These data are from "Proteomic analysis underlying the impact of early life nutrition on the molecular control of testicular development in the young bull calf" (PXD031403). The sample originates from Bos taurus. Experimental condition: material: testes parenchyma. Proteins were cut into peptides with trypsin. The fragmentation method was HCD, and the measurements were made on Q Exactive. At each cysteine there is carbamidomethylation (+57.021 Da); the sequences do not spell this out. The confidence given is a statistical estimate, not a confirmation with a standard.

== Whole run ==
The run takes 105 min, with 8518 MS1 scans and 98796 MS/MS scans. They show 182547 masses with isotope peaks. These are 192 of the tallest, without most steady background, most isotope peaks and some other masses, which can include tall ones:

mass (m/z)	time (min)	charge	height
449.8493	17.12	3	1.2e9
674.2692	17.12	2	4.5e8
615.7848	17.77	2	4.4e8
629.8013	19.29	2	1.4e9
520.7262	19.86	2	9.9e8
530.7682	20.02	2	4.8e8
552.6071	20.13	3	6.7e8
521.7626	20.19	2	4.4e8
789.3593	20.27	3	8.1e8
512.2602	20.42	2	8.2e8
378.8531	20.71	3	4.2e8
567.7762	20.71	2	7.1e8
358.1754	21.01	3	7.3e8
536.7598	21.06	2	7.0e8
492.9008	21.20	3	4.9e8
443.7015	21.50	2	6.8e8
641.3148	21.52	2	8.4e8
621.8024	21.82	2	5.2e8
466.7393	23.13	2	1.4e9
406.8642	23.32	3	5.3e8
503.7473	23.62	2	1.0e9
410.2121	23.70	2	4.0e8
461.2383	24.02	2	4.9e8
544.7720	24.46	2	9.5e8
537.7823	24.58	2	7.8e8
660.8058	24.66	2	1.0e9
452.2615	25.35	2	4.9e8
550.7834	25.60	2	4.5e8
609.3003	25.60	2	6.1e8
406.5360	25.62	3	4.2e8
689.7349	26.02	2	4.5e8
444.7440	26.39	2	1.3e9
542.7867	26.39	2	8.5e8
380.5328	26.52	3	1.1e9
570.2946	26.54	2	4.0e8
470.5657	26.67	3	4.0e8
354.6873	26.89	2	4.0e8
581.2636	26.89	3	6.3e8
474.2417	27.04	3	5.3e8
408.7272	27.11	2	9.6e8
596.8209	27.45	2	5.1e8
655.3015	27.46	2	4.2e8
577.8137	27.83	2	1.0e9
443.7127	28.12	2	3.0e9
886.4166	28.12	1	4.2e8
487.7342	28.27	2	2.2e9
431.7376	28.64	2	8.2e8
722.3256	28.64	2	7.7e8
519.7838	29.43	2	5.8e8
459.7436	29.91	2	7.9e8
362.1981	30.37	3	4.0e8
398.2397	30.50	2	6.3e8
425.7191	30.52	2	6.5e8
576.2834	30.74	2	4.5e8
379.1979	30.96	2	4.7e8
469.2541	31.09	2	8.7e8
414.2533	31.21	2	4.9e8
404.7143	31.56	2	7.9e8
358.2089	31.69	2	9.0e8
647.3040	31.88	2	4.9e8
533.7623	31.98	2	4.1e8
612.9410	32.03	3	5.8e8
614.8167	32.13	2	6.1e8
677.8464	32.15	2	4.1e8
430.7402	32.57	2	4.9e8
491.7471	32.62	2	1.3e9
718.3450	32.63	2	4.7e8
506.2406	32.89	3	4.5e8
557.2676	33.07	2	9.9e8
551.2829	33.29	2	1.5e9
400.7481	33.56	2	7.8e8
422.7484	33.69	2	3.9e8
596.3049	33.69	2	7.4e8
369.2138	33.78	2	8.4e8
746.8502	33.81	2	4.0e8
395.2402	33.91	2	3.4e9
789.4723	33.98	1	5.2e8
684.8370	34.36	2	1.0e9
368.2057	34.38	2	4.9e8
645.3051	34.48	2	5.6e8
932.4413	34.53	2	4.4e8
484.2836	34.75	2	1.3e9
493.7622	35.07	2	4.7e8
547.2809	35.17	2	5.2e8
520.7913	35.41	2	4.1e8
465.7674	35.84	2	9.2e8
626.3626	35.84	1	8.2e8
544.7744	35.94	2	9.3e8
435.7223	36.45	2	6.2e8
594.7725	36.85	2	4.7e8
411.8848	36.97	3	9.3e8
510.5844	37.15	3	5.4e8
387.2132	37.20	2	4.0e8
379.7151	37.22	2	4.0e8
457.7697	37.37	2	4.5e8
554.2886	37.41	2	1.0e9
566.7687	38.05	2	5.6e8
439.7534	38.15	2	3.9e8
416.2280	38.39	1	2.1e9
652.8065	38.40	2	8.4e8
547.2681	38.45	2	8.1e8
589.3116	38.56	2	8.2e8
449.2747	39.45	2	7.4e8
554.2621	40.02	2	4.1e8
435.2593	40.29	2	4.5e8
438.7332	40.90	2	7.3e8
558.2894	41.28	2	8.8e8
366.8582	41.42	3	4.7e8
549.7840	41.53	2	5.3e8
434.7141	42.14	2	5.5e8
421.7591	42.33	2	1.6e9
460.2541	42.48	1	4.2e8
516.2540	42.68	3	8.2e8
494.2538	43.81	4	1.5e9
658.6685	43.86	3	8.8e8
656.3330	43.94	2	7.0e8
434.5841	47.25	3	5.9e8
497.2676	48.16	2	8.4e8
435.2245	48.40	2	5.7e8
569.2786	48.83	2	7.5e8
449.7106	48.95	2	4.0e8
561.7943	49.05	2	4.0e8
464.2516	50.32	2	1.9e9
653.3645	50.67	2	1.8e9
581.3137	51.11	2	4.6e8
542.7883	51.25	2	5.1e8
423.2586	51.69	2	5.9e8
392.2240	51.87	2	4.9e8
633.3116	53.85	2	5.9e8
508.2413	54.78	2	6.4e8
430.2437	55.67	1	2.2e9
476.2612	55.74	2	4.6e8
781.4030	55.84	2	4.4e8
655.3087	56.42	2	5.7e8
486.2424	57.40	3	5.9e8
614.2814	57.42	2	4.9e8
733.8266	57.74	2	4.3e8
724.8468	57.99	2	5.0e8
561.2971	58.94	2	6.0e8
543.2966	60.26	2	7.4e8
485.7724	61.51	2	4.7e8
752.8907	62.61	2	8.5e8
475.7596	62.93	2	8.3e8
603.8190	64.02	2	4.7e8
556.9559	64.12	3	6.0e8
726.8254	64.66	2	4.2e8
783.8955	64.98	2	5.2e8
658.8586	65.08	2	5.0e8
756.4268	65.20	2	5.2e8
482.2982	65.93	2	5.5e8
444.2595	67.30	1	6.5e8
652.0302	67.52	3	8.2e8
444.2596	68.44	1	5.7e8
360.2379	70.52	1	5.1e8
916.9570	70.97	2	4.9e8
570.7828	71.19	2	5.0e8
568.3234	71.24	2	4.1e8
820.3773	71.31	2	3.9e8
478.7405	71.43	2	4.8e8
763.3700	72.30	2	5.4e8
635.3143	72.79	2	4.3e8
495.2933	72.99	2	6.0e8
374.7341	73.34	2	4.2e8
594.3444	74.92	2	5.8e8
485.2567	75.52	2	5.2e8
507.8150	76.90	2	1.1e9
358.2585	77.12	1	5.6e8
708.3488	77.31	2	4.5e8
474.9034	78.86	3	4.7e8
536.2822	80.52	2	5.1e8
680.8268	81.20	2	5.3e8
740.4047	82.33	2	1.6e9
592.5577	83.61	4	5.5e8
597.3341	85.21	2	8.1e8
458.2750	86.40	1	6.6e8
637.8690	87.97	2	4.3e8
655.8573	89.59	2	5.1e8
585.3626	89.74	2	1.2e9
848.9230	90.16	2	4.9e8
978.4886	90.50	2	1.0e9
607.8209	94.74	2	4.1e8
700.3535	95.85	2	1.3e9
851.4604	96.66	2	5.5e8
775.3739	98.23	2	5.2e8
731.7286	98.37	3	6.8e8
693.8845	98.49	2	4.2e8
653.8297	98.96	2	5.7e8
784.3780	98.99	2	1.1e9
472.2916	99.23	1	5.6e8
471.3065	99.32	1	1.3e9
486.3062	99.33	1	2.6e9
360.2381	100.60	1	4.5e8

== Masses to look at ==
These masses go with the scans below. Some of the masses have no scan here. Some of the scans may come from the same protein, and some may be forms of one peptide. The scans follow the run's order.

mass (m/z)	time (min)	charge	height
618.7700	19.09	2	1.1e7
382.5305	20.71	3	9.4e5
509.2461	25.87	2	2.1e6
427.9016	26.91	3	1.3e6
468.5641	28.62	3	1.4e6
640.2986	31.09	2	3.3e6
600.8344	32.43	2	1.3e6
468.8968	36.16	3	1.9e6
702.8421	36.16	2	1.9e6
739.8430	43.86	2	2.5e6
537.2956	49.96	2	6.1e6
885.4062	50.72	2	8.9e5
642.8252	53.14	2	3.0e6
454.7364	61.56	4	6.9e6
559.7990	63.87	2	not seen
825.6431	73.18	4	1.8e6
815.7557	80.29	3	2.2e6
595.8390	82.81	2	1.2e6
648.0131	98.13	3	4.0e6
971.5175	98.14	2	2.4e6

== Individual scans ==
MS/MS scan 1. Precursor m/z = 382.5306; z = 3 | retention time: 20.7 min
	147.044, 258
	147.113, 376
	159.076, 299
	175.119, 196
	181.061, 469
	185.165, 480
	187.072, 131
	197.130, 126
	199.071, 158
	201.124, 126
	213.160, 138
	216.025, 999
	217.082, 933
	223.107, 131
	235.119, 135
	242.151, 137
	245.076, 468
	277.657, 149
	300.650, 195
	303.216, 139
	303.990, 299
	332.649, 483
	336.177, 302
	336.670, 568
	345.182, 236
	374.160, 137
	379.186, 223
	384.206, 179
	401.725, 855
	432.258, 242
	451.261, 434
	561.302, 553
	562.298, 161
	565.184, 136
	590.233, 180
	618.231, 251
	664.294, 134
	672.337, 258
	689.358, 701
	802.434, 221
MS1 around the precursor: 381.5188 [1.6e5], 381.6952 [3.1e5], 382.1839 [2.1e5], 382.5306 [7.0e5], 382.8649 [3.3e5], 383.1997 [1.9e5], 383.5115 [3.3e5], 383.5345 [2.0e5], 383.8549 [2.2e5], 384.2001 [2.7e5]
First choice: DEVLQEERK
ID confidence: 99%
Other candidates: n/a
Source protein: Golgin B1 (GOLGB1, A0AAA9T5L8)
Peak labels: 147.113 y1, 185.165 VL-CO internal, 213.160 VL internal, 217.082 a2, 242.151 LQ internal, 245.076 b2, 303.216 y2, 336.177 y5-H2O^2, 336.670 y5-NH3^2, 345.182 y5^2, 401.725 y6^2, 432.258 y3, 451.261 y7^2, 561.302 y4, 672.337 y5-NH3, 689.358 y5, 802.434 y6

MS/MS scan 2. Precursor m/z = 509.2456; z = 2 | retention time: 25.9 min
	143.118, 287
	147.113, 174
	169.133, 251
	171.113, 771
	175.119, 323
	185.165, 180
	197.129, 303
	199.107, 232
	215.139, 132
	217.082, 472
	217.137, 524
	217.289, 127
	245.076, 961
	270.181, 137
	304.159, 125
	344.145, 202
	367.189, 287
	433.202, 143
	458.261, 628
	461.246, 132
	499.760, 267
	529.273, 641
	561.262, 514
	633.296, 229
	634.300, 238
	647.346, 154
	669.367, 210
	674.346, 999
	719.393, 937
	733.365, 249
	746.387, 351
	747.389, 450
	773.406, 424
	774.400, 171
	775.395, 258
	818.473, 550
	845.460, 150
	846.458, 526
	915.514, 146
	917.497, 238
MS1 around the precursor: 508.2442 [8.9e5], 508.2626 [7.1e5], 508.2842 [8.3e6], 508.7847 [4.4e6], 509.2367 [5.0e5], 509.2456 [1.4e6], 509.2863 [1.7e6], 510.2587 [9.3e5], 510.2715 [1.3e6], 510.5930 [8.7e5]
Against scan 1, this peptide measures about 128.09 Da lighter. Recurring here: that scan's b2. Moved by the same mass: scan 1's y2 to 175.119 (y1 here), y3 to 304.159 (y2 here), y4 to 433.202 (y3 here), y5 to 561.262 (y4 here), y6 to 674.346 (y5 here).
First choice: DEVLQEER
ID confidence: 99%
Other candidates: n/a
Source protein: Golgin B1 (GOLGB1, A0AAA9T5L8)
Peak labels: 175.119 y1, 217.082 a2, 245.076 b2, 304.159 y2, 344.145 b3, 433.202 y3, 561.262 y4, 674.346 y5, 773.406 y6

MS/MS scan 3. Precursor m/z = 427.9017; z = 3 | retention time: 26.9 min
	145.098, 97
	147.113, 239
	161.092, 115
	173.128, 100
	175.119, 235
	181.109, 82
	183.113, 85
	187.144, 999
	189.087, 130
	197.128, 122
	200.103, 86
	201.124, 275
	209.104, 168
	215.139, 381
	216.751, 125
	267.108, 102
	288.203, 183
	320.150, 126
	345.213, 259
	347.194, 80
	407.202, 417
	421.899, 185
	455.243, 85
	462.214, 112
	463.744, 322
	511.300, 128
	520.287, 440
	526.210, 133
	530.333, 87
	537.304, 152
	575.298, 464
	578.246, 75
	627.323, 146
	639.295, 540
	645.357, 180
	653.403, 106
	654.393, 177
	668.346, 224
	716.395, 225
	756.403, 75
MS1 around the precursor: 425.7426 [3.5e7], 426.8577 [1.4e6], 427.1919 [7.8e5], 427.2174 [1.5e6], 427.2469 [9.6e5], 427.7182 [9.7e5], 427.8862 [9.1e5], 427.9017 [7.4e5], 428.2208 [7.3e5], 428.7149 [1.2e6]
First choice: EILLHESERR
ID confidence: 90%
Other candidates: n/a
Source protein: Golgin B1 (GOLGB1, A0AAA9T5L8)
Peak labels: 175.119 y1, 215.139 a2, 347.194 y8^3, 407.202 y6^2, 421.899 p-H2O^3, 463.744 y7^2, 520.287 y8^2

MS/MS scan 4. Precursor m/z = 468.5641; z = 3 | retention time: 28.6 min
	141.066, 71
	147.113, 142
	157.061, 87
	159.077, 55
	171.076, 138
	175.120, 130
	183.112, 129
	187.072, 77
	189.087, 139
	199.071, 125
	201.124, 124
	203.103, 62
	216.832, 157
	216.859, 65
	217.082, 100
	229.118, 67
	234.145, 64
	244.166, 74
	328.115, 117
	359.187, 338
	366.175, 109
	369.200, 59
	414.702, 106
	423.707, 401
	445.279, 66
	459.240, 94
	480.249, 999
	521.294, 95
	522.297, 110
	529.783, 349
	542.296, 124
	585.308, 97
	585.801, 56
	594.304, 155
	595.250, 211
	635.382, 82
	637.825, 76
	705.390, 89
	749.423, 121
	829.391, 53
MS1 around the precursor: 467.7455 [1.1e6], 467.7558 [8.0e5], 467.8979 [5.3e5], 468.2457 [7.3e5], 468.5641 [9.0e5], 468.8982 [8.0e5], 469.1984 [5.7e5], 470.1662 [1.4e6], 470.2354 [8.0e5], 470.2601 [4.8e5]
First choice: ESEVLEGAERER
ID confidence: 99%
Other candidates: n/a
Source protein: Golgin B1 (GOLGB1, A0AAA9T5L8)
Peak labels: 159.077 EG-CO internal, 175.120 y1, 187.072 EG internal, 189.087 a2, 199.071 b2-H2O, 201.124 EV-CO internal, 217.082 b2, 229.118 EV internal, 328.115 b3-H2O, 359.187 y6^2, 414.702 y7-H2O^2, 423.707 y7^2, 480.249 y8^2, 529.783 y9^2, 585.308 y10-H2O^2, 594.304 y10^2, 637.825 y11^2, 829.391 y7-NH3

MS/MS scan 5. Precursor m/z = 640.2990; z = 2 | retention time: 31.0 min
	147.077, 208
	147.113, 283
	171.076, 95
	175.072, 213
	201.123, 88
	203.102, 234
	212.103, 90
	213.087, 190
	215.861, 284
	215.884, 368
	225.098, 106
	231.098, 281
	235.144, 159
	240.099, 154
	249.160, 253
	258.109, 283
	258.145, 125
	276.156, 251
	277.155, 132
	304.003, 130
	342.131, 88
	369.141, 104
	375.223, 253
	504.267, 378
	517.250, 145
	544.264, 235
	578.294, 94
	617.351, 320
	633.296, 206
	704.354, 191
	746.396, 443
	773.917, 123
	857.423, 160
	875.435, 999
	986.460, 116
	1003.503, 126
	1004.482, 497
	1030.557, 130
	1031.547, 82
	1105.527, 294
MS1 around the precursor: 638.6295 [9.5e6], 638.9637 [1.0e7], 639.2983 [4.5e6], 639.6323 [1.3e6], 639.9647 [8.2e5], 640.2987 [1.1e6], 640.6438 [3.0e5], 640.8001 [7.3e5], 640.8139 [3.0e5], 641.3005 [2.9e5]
First choice: SSTEEEIEVEK
ID confidence: 99%
Other candidates: n/a
Source protein: Golgin B1 (GOLGB1, A0AAA9T5L8)
Peak labels: 147.077 a2, 147.113 y1, 175.072 b2, 203.102 TE-CO internal, 213.087 TE-H2O internal, 231.098 TE internal, 258.109 b3-H2O, 258.145 y2-H2O, 276.156 y2, 375.223 y3, 504.267 y4, 544.264 y9-H2O^2, 617.351 y5, 746.396 y6, 857.423 y7-H2O, 875.435 y7, 986.460 y8-H2O, 1004.482 y8, 1105.527 y9

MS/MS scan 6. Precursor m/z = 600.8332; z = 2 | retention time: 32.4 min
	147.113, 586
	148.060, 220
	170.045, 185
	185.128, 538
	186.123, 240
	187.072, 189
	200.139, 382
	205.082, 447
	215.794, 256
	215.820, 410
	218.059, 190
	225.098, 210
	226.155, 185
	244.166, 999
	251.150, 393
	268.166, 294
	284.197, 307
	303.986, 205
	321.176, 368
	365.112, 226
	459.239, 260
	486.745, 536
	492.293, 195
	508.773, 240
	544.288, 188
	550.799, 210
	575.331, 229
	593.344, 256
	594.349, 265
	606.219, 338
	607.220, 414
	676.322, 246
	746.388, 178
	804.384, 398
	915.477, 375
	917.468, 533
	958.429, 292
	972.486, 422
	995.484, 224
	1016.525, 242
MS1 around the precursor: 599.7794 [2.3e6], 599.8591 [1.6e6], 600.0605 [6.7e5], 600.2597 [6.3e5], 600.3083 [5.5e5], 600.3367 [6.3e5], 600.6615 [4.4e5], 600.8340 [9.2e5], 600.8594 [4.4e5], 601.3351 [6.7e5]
First choice: LAVLQEERDK
ID confidence: 99%
Other candidates: n/a
Source protein: Golgin B1 (GOLGB1, A0AAA9T5L8)
Peak labels: 147.113 y1, 185.128 b2, 284.197 b3, 459.239 y7^2, 508.773 y8^2, 544.288 y9^2, 676.322 y5, 804.384 y6, 917.468 y7, 1016.525 y8

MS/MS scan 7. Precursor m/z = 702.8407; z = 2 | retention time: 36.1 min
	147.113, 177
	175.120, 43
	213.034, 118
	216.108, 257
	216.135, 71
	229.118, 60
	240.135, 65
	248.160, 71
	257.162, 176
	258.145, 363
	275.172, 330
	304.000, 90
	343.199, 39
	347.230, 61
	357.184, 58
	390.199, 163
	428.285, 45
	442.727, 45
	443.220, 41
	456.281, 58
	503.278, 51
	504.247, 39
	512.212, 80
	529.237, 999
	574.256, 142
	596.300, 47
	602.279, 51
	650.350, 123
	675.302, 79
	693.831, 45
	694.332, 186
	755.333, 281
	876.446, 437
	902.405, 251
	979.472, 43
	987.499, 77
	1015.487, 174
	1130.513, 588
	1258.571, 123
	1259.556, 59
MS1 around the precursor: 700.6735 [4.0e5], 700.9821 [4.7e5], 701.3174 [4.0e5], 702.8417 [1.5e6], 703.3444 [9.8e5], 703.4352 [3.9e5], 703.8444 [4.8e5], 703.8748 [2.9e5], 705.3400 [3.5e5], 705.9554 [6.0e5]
First choice: RAEGDPEFLDQK
ID confidence: 99%
Other candidates: n/a
Source protein: Golgin B1 (GOLGB1, A0AAA9T5L8)
Peak labels: 147.113 y1, 229.118 LD internal, 257.162 y2-H2O, 258.145 y2-NH3, 275.172 y2, 390.199 y3, 503.278 y4, 504.247 FLDQ internal, 512.212 b5-NH3, 529.237 b5, 602.279 PEFLD internal, 650.350 y5, 693.831 p-H2O^2, 694.332 p-NH3^2, 755.333 b7, 876.446 y7, 902.405 b8, 1015.487 b9, 1130.513 b10, 1258.571 b11

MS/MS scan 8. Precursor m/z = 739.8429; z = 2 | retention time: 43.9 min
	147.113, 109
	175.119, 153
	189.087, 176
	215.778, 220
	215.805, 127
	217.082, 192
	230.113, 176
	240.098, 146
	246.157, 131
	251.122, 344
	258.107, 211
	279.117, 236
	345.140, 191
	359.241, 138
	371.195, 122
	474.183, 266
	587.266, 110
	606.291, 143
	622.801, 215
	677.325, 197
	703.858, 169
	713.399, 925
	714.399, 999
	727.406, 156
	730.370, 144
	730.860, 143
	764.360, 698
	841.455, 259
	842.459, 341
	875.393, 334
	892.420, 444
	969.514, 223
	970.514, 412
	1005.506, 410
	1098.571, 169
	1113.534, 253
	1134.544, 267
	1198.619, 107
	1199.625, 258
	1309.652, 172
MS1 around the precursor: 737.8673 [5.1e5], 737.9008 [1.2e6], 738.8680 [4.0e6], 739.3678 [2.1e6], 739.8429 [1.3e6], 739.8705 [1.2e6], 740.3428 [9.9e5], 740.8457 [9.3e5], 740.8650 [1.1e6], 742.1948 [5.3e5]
First choice: SEQELQSACDALK
ID confidence: 99%
Other candidates: n/a
Source protein: Golgin B1 (GOLGB1, A0AAA9T5L8)
Peak labels: 147.113 y1, 189.087 a2, 217.082 b2, 345.140 b3, 371.195 QEL internal, 474.183 b4, 587.266 b5, 606.291 y5, 622.801 y11-H2O^2, 677.325 y6, 764.360 y7, 875.393 y8-NH3, 892.420 y8, 1005.506 y9, 1134.544 y10
Likely co-fragmented peptide: MFTQQQPQELAR, charge 2, m/z 738.87; its peaks: 175.119 y1, 246.157 y2, 279.117 b2, 359.241 y3, 713.399 y6, 841.455 y7, 969.514 y8, 1198.619 y10

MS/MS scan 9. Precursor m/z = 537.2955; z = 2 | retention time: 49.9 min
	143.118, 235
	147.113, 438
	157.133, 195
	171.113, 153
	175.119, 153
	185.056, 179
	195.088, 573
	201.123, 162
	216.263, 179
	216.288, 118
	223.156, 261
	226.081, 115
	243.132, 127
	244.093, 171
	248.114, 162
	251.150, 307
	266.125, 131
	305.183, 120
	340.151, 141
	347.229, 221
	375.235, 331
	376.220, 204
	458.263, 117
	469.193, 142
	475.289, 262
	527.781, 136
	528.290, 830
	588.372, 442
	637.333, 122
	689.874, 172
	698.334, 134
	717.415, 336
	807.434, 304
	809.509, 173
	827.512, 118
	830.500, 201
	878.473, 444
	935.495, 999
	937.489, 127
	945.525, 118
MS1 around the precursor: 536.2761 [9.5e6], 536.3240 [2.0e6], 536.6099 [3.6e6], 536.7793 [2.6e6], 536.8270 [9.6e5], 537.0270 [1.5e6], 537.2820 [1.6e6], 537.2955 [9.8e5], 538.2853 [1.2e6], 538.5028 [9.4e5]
First choice: QDLEIQSLK
ID confidence: 99%
Other candidates: n/a
Source protein: Golgin B1 (GOLGB1, A0AAA9T5L8)
Peak labels: 147.113 y1, 226.081 b2-H2O, 244.093 b2, 340.151 b3-NH3, 347.229 y3, 458.263 y4-NH3, 469.193 b4-NH3, 475.289 y4, 528.290 p-H2O^2, 588.372 y5, 717.415 y6, 830.500 y7, 945.525 y8
Likely co-fragmented peptide: HGAGLFDVTR, charge 2, m/z 536.78; its peaks: 175.119 y1, 195.088 b2, 266.125 b3, 375.235 y3, 637.333 y5, 807.434 y7, 878.473 y8, 935.495 y9

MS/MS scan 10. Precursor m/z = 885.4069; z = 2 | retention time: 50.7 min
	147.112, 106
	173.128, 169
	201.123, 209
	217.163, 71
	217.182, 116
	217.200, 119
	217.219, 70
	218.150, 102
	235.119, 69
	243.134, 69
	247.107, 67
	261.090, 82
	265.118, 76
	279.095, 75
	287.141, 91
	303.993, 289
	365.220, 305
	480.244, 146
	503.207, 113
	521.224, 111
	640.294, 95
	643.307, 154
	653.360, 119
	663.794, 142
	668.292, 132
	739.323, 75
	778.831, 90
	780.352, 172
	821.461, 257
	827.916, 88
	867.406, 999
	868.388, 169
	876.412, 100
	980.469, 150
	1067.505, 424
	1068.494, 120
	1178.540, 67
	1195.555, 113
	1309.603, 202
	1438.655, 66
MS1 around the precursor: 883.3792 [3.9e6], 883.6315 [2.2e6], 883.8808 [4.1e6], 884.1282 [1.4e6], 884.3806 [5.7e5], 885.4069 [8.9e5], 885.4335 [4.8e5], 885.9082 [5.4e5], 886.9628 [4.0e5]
First choice: SLMENQSLSGSCESLK
ID confidence: 99%
Other candidates: n/a
Source protein: Golgin B1 (GOLGB1, A0AAA9T5L8)
Peak labels: 147.112 y1, 173.128 a2, 201.123 b2, 780.352 y7, 876.412 p-H2O^2, 980.469 y9, 1067.505 y10, 1178.540 y11-NH3, 1195.555 y11, 1309.603 y12, 1438.655 y13

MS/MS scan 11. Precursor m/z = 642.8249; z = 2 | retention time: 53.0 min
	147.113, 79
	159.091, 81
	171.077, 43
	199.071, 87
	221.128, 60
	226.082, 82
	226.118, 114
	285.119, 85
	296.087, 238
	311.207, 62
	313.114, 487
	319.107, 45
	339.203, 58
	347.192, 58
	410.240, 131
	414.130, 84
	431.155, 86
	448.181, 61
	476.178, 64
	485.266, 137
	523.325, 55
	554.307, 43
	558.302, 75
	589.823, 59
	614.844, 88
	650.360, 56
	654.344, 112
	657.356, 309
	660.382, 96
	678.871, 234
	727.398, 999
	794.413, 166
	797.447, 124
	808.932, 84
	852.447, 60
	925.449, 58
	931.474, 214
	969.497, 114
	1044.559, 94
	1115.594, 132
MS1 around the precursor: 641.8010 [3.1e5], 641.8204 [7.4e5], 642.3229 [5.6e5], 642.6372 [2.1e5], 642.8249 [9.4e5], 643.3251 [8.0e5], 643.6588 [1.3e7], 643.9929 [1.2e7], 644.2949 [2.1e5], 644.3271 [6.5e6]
First choice: DSLSEEVQHLK
ID confidence: 60%
Other candidates: n/a
Source protein: Golgin B1 (GOLGB1, A0AAA9T5L8), if the peptide is right
Peak labels: 147.113 y1, 969.497 y8

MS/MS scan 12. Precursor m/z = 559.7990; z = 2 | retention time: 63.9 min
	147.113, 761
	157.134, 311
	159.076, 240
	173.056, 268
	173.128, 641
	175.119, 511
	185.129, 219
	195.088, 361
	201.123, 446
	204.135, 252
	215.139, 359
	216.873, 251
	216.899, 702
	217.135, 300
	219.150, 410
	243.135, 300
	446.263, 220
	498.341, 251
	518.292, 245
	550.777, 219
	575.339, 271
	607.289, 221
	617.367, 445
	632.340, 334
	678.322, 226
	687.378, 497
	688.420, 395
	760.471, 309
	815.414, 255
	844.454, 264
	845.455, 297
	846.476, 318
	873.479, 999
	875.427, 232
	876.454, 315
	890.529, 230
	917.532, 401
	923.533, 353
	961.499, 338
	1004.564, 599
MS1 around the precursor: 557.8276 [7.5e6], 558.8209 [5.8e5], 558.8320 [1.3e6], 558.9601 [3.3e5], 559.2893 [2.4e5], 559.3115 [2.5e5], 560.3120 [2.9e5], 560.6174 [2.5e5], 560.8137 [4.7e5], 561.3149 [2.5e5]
First choice: ELCVVTELR
ID confidence: 90%
Other candidates: n/a
Source protein: Golgin B1 (GOLGB1, A0AAA9T5L8)
Peak labels: 175.119 y1, 215.139 a2, 243.135 b2, 518.292 y4, 617.367 y5, 876.454 y7

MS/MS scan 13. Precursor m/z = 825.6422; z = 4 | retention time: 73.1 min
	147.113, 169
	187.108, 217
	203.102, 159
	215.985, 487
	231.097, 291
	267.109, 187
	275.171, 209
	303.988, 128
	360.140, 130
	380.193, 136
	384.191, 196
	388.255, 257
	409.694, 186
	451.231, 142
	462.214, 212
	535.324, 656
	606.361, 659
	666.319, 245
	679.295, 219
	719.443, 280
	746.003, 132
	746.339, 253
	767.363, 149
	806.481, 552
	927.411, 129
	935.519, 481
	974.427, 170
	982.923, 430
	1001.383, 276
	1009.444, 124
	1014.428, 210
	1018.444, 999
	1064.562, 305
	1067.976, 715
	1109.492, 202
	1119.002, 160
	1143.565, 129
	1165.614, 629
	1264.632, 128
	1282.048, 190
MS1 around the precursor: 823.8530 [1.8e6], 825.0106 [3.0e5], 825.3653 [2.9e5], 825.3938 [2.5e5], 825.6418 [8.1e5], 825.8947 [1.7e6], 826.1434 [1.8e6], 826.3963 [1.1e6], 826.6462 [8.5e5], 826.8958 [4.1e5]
First choice: HEIASQTCSPDVSHEGTQAVTEESIAFLQK
ID confidence: 99%
Other candidates: n/a
Source protein: Golgin B1 (GOLGB1, A0AAA9T5L8)
Peak labels: 147.113 y1, 187.108 VS internal, 203.102 TE-CO internal, 231.097 TE internal, 267.109 b2, 275.171 y2, 360.140 TEE internal, 380.193 b3, 384.191 b7^2, 388.255 y3, 451.231 b4, 535.324 y4, 606.361 y5, 666.319 b6, 679.295 b19^3, 719.443 y6, 746.003 b21^3, 746.339 b21^3 isotope, 767.363 b7, 806.481 y7, 935.519 y8, 982.923 b18^2, 1009.444 b19-H2O^2, 1014.428 b9, 1018.444 b19^2, 1064.562 y9, 1067.976 b20^2, 1109.492 b21-H2O^2, 1143.565 y21^2, 1165.614 y10, 1282.048 b24-H2O^2

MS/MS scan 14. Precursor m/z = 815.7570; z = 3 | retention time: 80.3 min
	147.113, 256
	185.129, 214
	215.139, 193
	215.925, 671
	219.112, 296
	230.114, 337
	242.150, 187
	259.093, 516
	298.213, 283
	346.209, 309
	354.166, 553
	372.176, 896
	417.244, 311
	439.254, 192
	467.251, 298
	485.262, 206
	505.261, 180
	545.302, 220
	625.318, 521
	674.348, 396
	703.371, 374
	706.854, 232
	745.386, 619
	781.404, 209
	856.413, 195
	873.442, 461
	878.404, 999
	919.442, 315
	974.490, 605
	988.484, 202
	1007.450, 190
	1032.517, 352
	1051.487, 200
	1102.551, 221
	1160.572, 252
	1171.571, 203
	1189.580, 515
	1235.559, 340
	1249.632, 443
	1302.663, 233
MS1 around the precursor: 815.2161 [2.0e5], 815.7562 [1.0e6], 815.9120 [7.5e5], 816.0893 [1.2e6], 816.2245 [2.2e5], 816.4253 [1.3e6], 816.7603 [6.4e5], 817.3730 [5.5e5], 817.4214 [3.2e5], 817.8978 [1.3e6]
First choice: EELISTLQTQLSQTQAEQAAQK
ID confidence: 99%
Other candidates: n/a
Source protein: Golgin B1 (GOLGB1, A0AAA9T5L8)
Peak labels: 147.113 y1, 215.139 TL internal, 230.114 QT internal, 242.150 LQ internal, 259.093 b2, 346.209 y3, 354.166 b3-H2O, 372.176 b3, 417.244 y4, 467.251 b4-H2O, 485.262 b4, 545.302 y5, 674.348 y6, 706.854 y13-H2O^2, 745.386 y7, 856.413 y8-NH3, 873.442 y8, 974.490 y9, 1102.551 y10, 1171.571 y11-H2O, 1189.580 y11, 1302.663 y12

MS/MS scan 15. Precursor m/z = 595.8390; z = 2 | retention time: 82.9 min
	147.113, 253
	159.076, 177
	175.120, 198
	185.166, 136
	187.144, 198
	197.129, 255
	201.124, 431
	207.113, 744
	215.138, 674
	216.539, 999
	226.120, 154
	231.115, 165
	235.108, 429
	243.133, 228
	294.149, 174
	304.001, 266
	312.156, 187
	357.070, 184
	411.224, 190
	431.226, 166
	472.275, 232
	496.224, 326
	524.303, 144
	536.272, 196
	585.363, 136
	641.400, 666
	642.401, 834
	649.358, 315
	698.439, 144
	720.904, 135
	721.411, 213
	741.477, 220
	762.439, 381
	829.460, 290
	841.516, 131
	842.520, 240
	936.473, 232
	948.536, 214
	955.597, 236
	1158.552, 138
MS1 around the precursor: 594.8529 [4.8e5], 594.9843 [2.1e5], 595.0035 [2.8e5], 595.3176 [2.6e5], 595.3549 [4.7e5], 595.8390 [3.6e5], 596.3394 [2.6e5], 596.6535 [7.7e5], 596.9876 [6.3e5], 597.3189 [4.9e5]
First choice: ELSVLLLEM[Oxidation]K
ID confidence: 99%
Other candidates: n/a
Source protein: Golgin B1 (GOLGB1, A0AAA9T5L8)
Peak labels: 147.113 y1, 215.138 a2, 243.133 b2, 294.149 y2, 312.156 b3-H2O, 411.224 b4-H2O, 472.275 y4-CH4SO, 524.303 b5-H2O, 536.272 y4, 649.358 y5, 698.439 y6-CH4SO, 762.439 y6, 948.536 y8

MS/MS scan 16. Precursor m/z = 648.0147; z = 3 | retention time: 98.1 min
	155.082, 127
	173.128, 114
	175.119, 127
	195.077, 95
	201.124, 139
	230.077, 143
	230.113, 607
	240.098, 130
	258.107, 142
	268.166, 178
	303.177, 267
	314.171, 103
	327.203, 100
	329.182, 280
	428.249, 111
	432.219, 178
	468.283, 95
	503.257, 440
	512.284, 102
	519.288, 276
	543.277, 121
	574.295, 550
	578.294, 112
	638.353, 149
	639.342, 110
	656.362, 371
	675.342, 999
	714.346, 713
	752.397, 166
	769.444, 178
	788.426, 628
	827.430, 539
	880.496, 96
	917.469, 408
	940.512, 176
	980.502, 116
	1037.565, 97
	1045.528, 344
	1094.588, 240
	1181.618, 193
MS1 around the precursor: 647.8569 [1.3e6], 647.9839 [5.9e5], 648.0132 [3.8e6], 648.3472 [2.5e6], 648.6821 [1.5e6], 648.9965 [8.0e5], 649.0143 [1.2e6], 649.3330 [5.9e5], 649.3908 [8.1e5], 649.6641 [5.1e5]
First choice: TQVVDLLQQELTAAEQR
ID confidence: 99%
Other candidates: n/a
Source protein: Golgin B1 (GOLGB1, A0AAA9T5L8)
Peak labels: 175.119 y1, 230.113 b2, 240.098 QE-H2O internal, 258.107 QE internal, 303.177 y2, 314.171 VVD internal, 327.203 QVV internal, 329.182 b3, 428.249 b4, 432.219 y3, 503.257 y4, 543.277 b5, 574.295 y5, 578.294 y10-H2O^2, 638.353 b6-H2O, 656.362 b6, 675.342 y6, 769.444 b7, 788.426 y7, 917.469 y8, 1045.528 y9
Likely co-fragmented peptide: LSGPLISDFFAK, charge 2, m/z 647.86; its peaks: 201.124 b2, 468.283 b5, 512.284 y4, 714.346 y6, 827.430 y7, 940.512 y8, 1037.565 y9, 1094.588 y10, 1181.618 y11

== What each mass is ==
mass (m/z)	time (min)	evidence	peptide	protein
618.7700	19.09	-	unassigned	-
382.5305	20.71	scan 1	DEVLQEERK	GOLGB1
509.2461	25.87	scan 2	DEVLQEER	GOLGB1
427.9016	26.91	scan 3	EILLHESERR	GOLGB1
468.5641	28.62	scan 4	ESEVLEGAERER	GOLGB1
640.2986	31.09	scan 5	SSTEEEIEVEK	GOLGB1
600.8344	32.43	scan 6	LAVLQEERDK	GOLGB1
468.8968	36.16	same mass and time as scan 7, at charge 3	RAEGDPEFLDQK	GOLGB1
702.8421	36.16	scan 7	RAEGDPEFLDQK	GOLGB1
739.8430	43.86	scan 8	SEQELQSACDALK	GOLGB1
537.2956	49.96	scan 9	QDLEIQSLK	GOLGB1
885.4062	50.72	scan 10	SLMENQSLSGSCESLK	GOLGB1
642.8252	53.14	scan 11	DSLSEEVQHLK (uncertain)	GOLGB1, if the peptide is right
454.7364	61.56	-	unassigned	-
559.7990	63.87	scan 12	ELCVVTELR	GOLGB1
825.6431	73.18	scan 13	HEIASQTCSPDVSHEGTQAVTEESIAFLQK	GOLGB1
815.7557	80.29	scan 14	EELISTLQTQLSQTQAEQAAQK	GOLGB1
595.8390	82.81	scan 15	ELSVLLLEM[Oxidation]K	GOLGB1
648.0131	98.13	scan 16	TQVVDLLQQELTAAEQR	GOLGB1
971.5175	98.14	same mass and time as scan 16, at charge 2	TQVVDLLQQELTAAEQR	GOLGB1

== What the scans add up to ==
- Scans 1, 2, 3, 4, 5, 6, 7, 8, 9, 10, 12, 13, 14, 15 and 16: 15 peptides of Golgin B1 (GOLGB1, A0AAA9T5L8). These scans cover residues 78-86, 137-147, 198-219, 238-254, 353-365, 412-441, 526-535, 552-563, 724-732, 813-824, 995-1004, 1318-1326, 1510-1519 and 1527-1542 of its 3232 residues. Scan 11 may belong here too.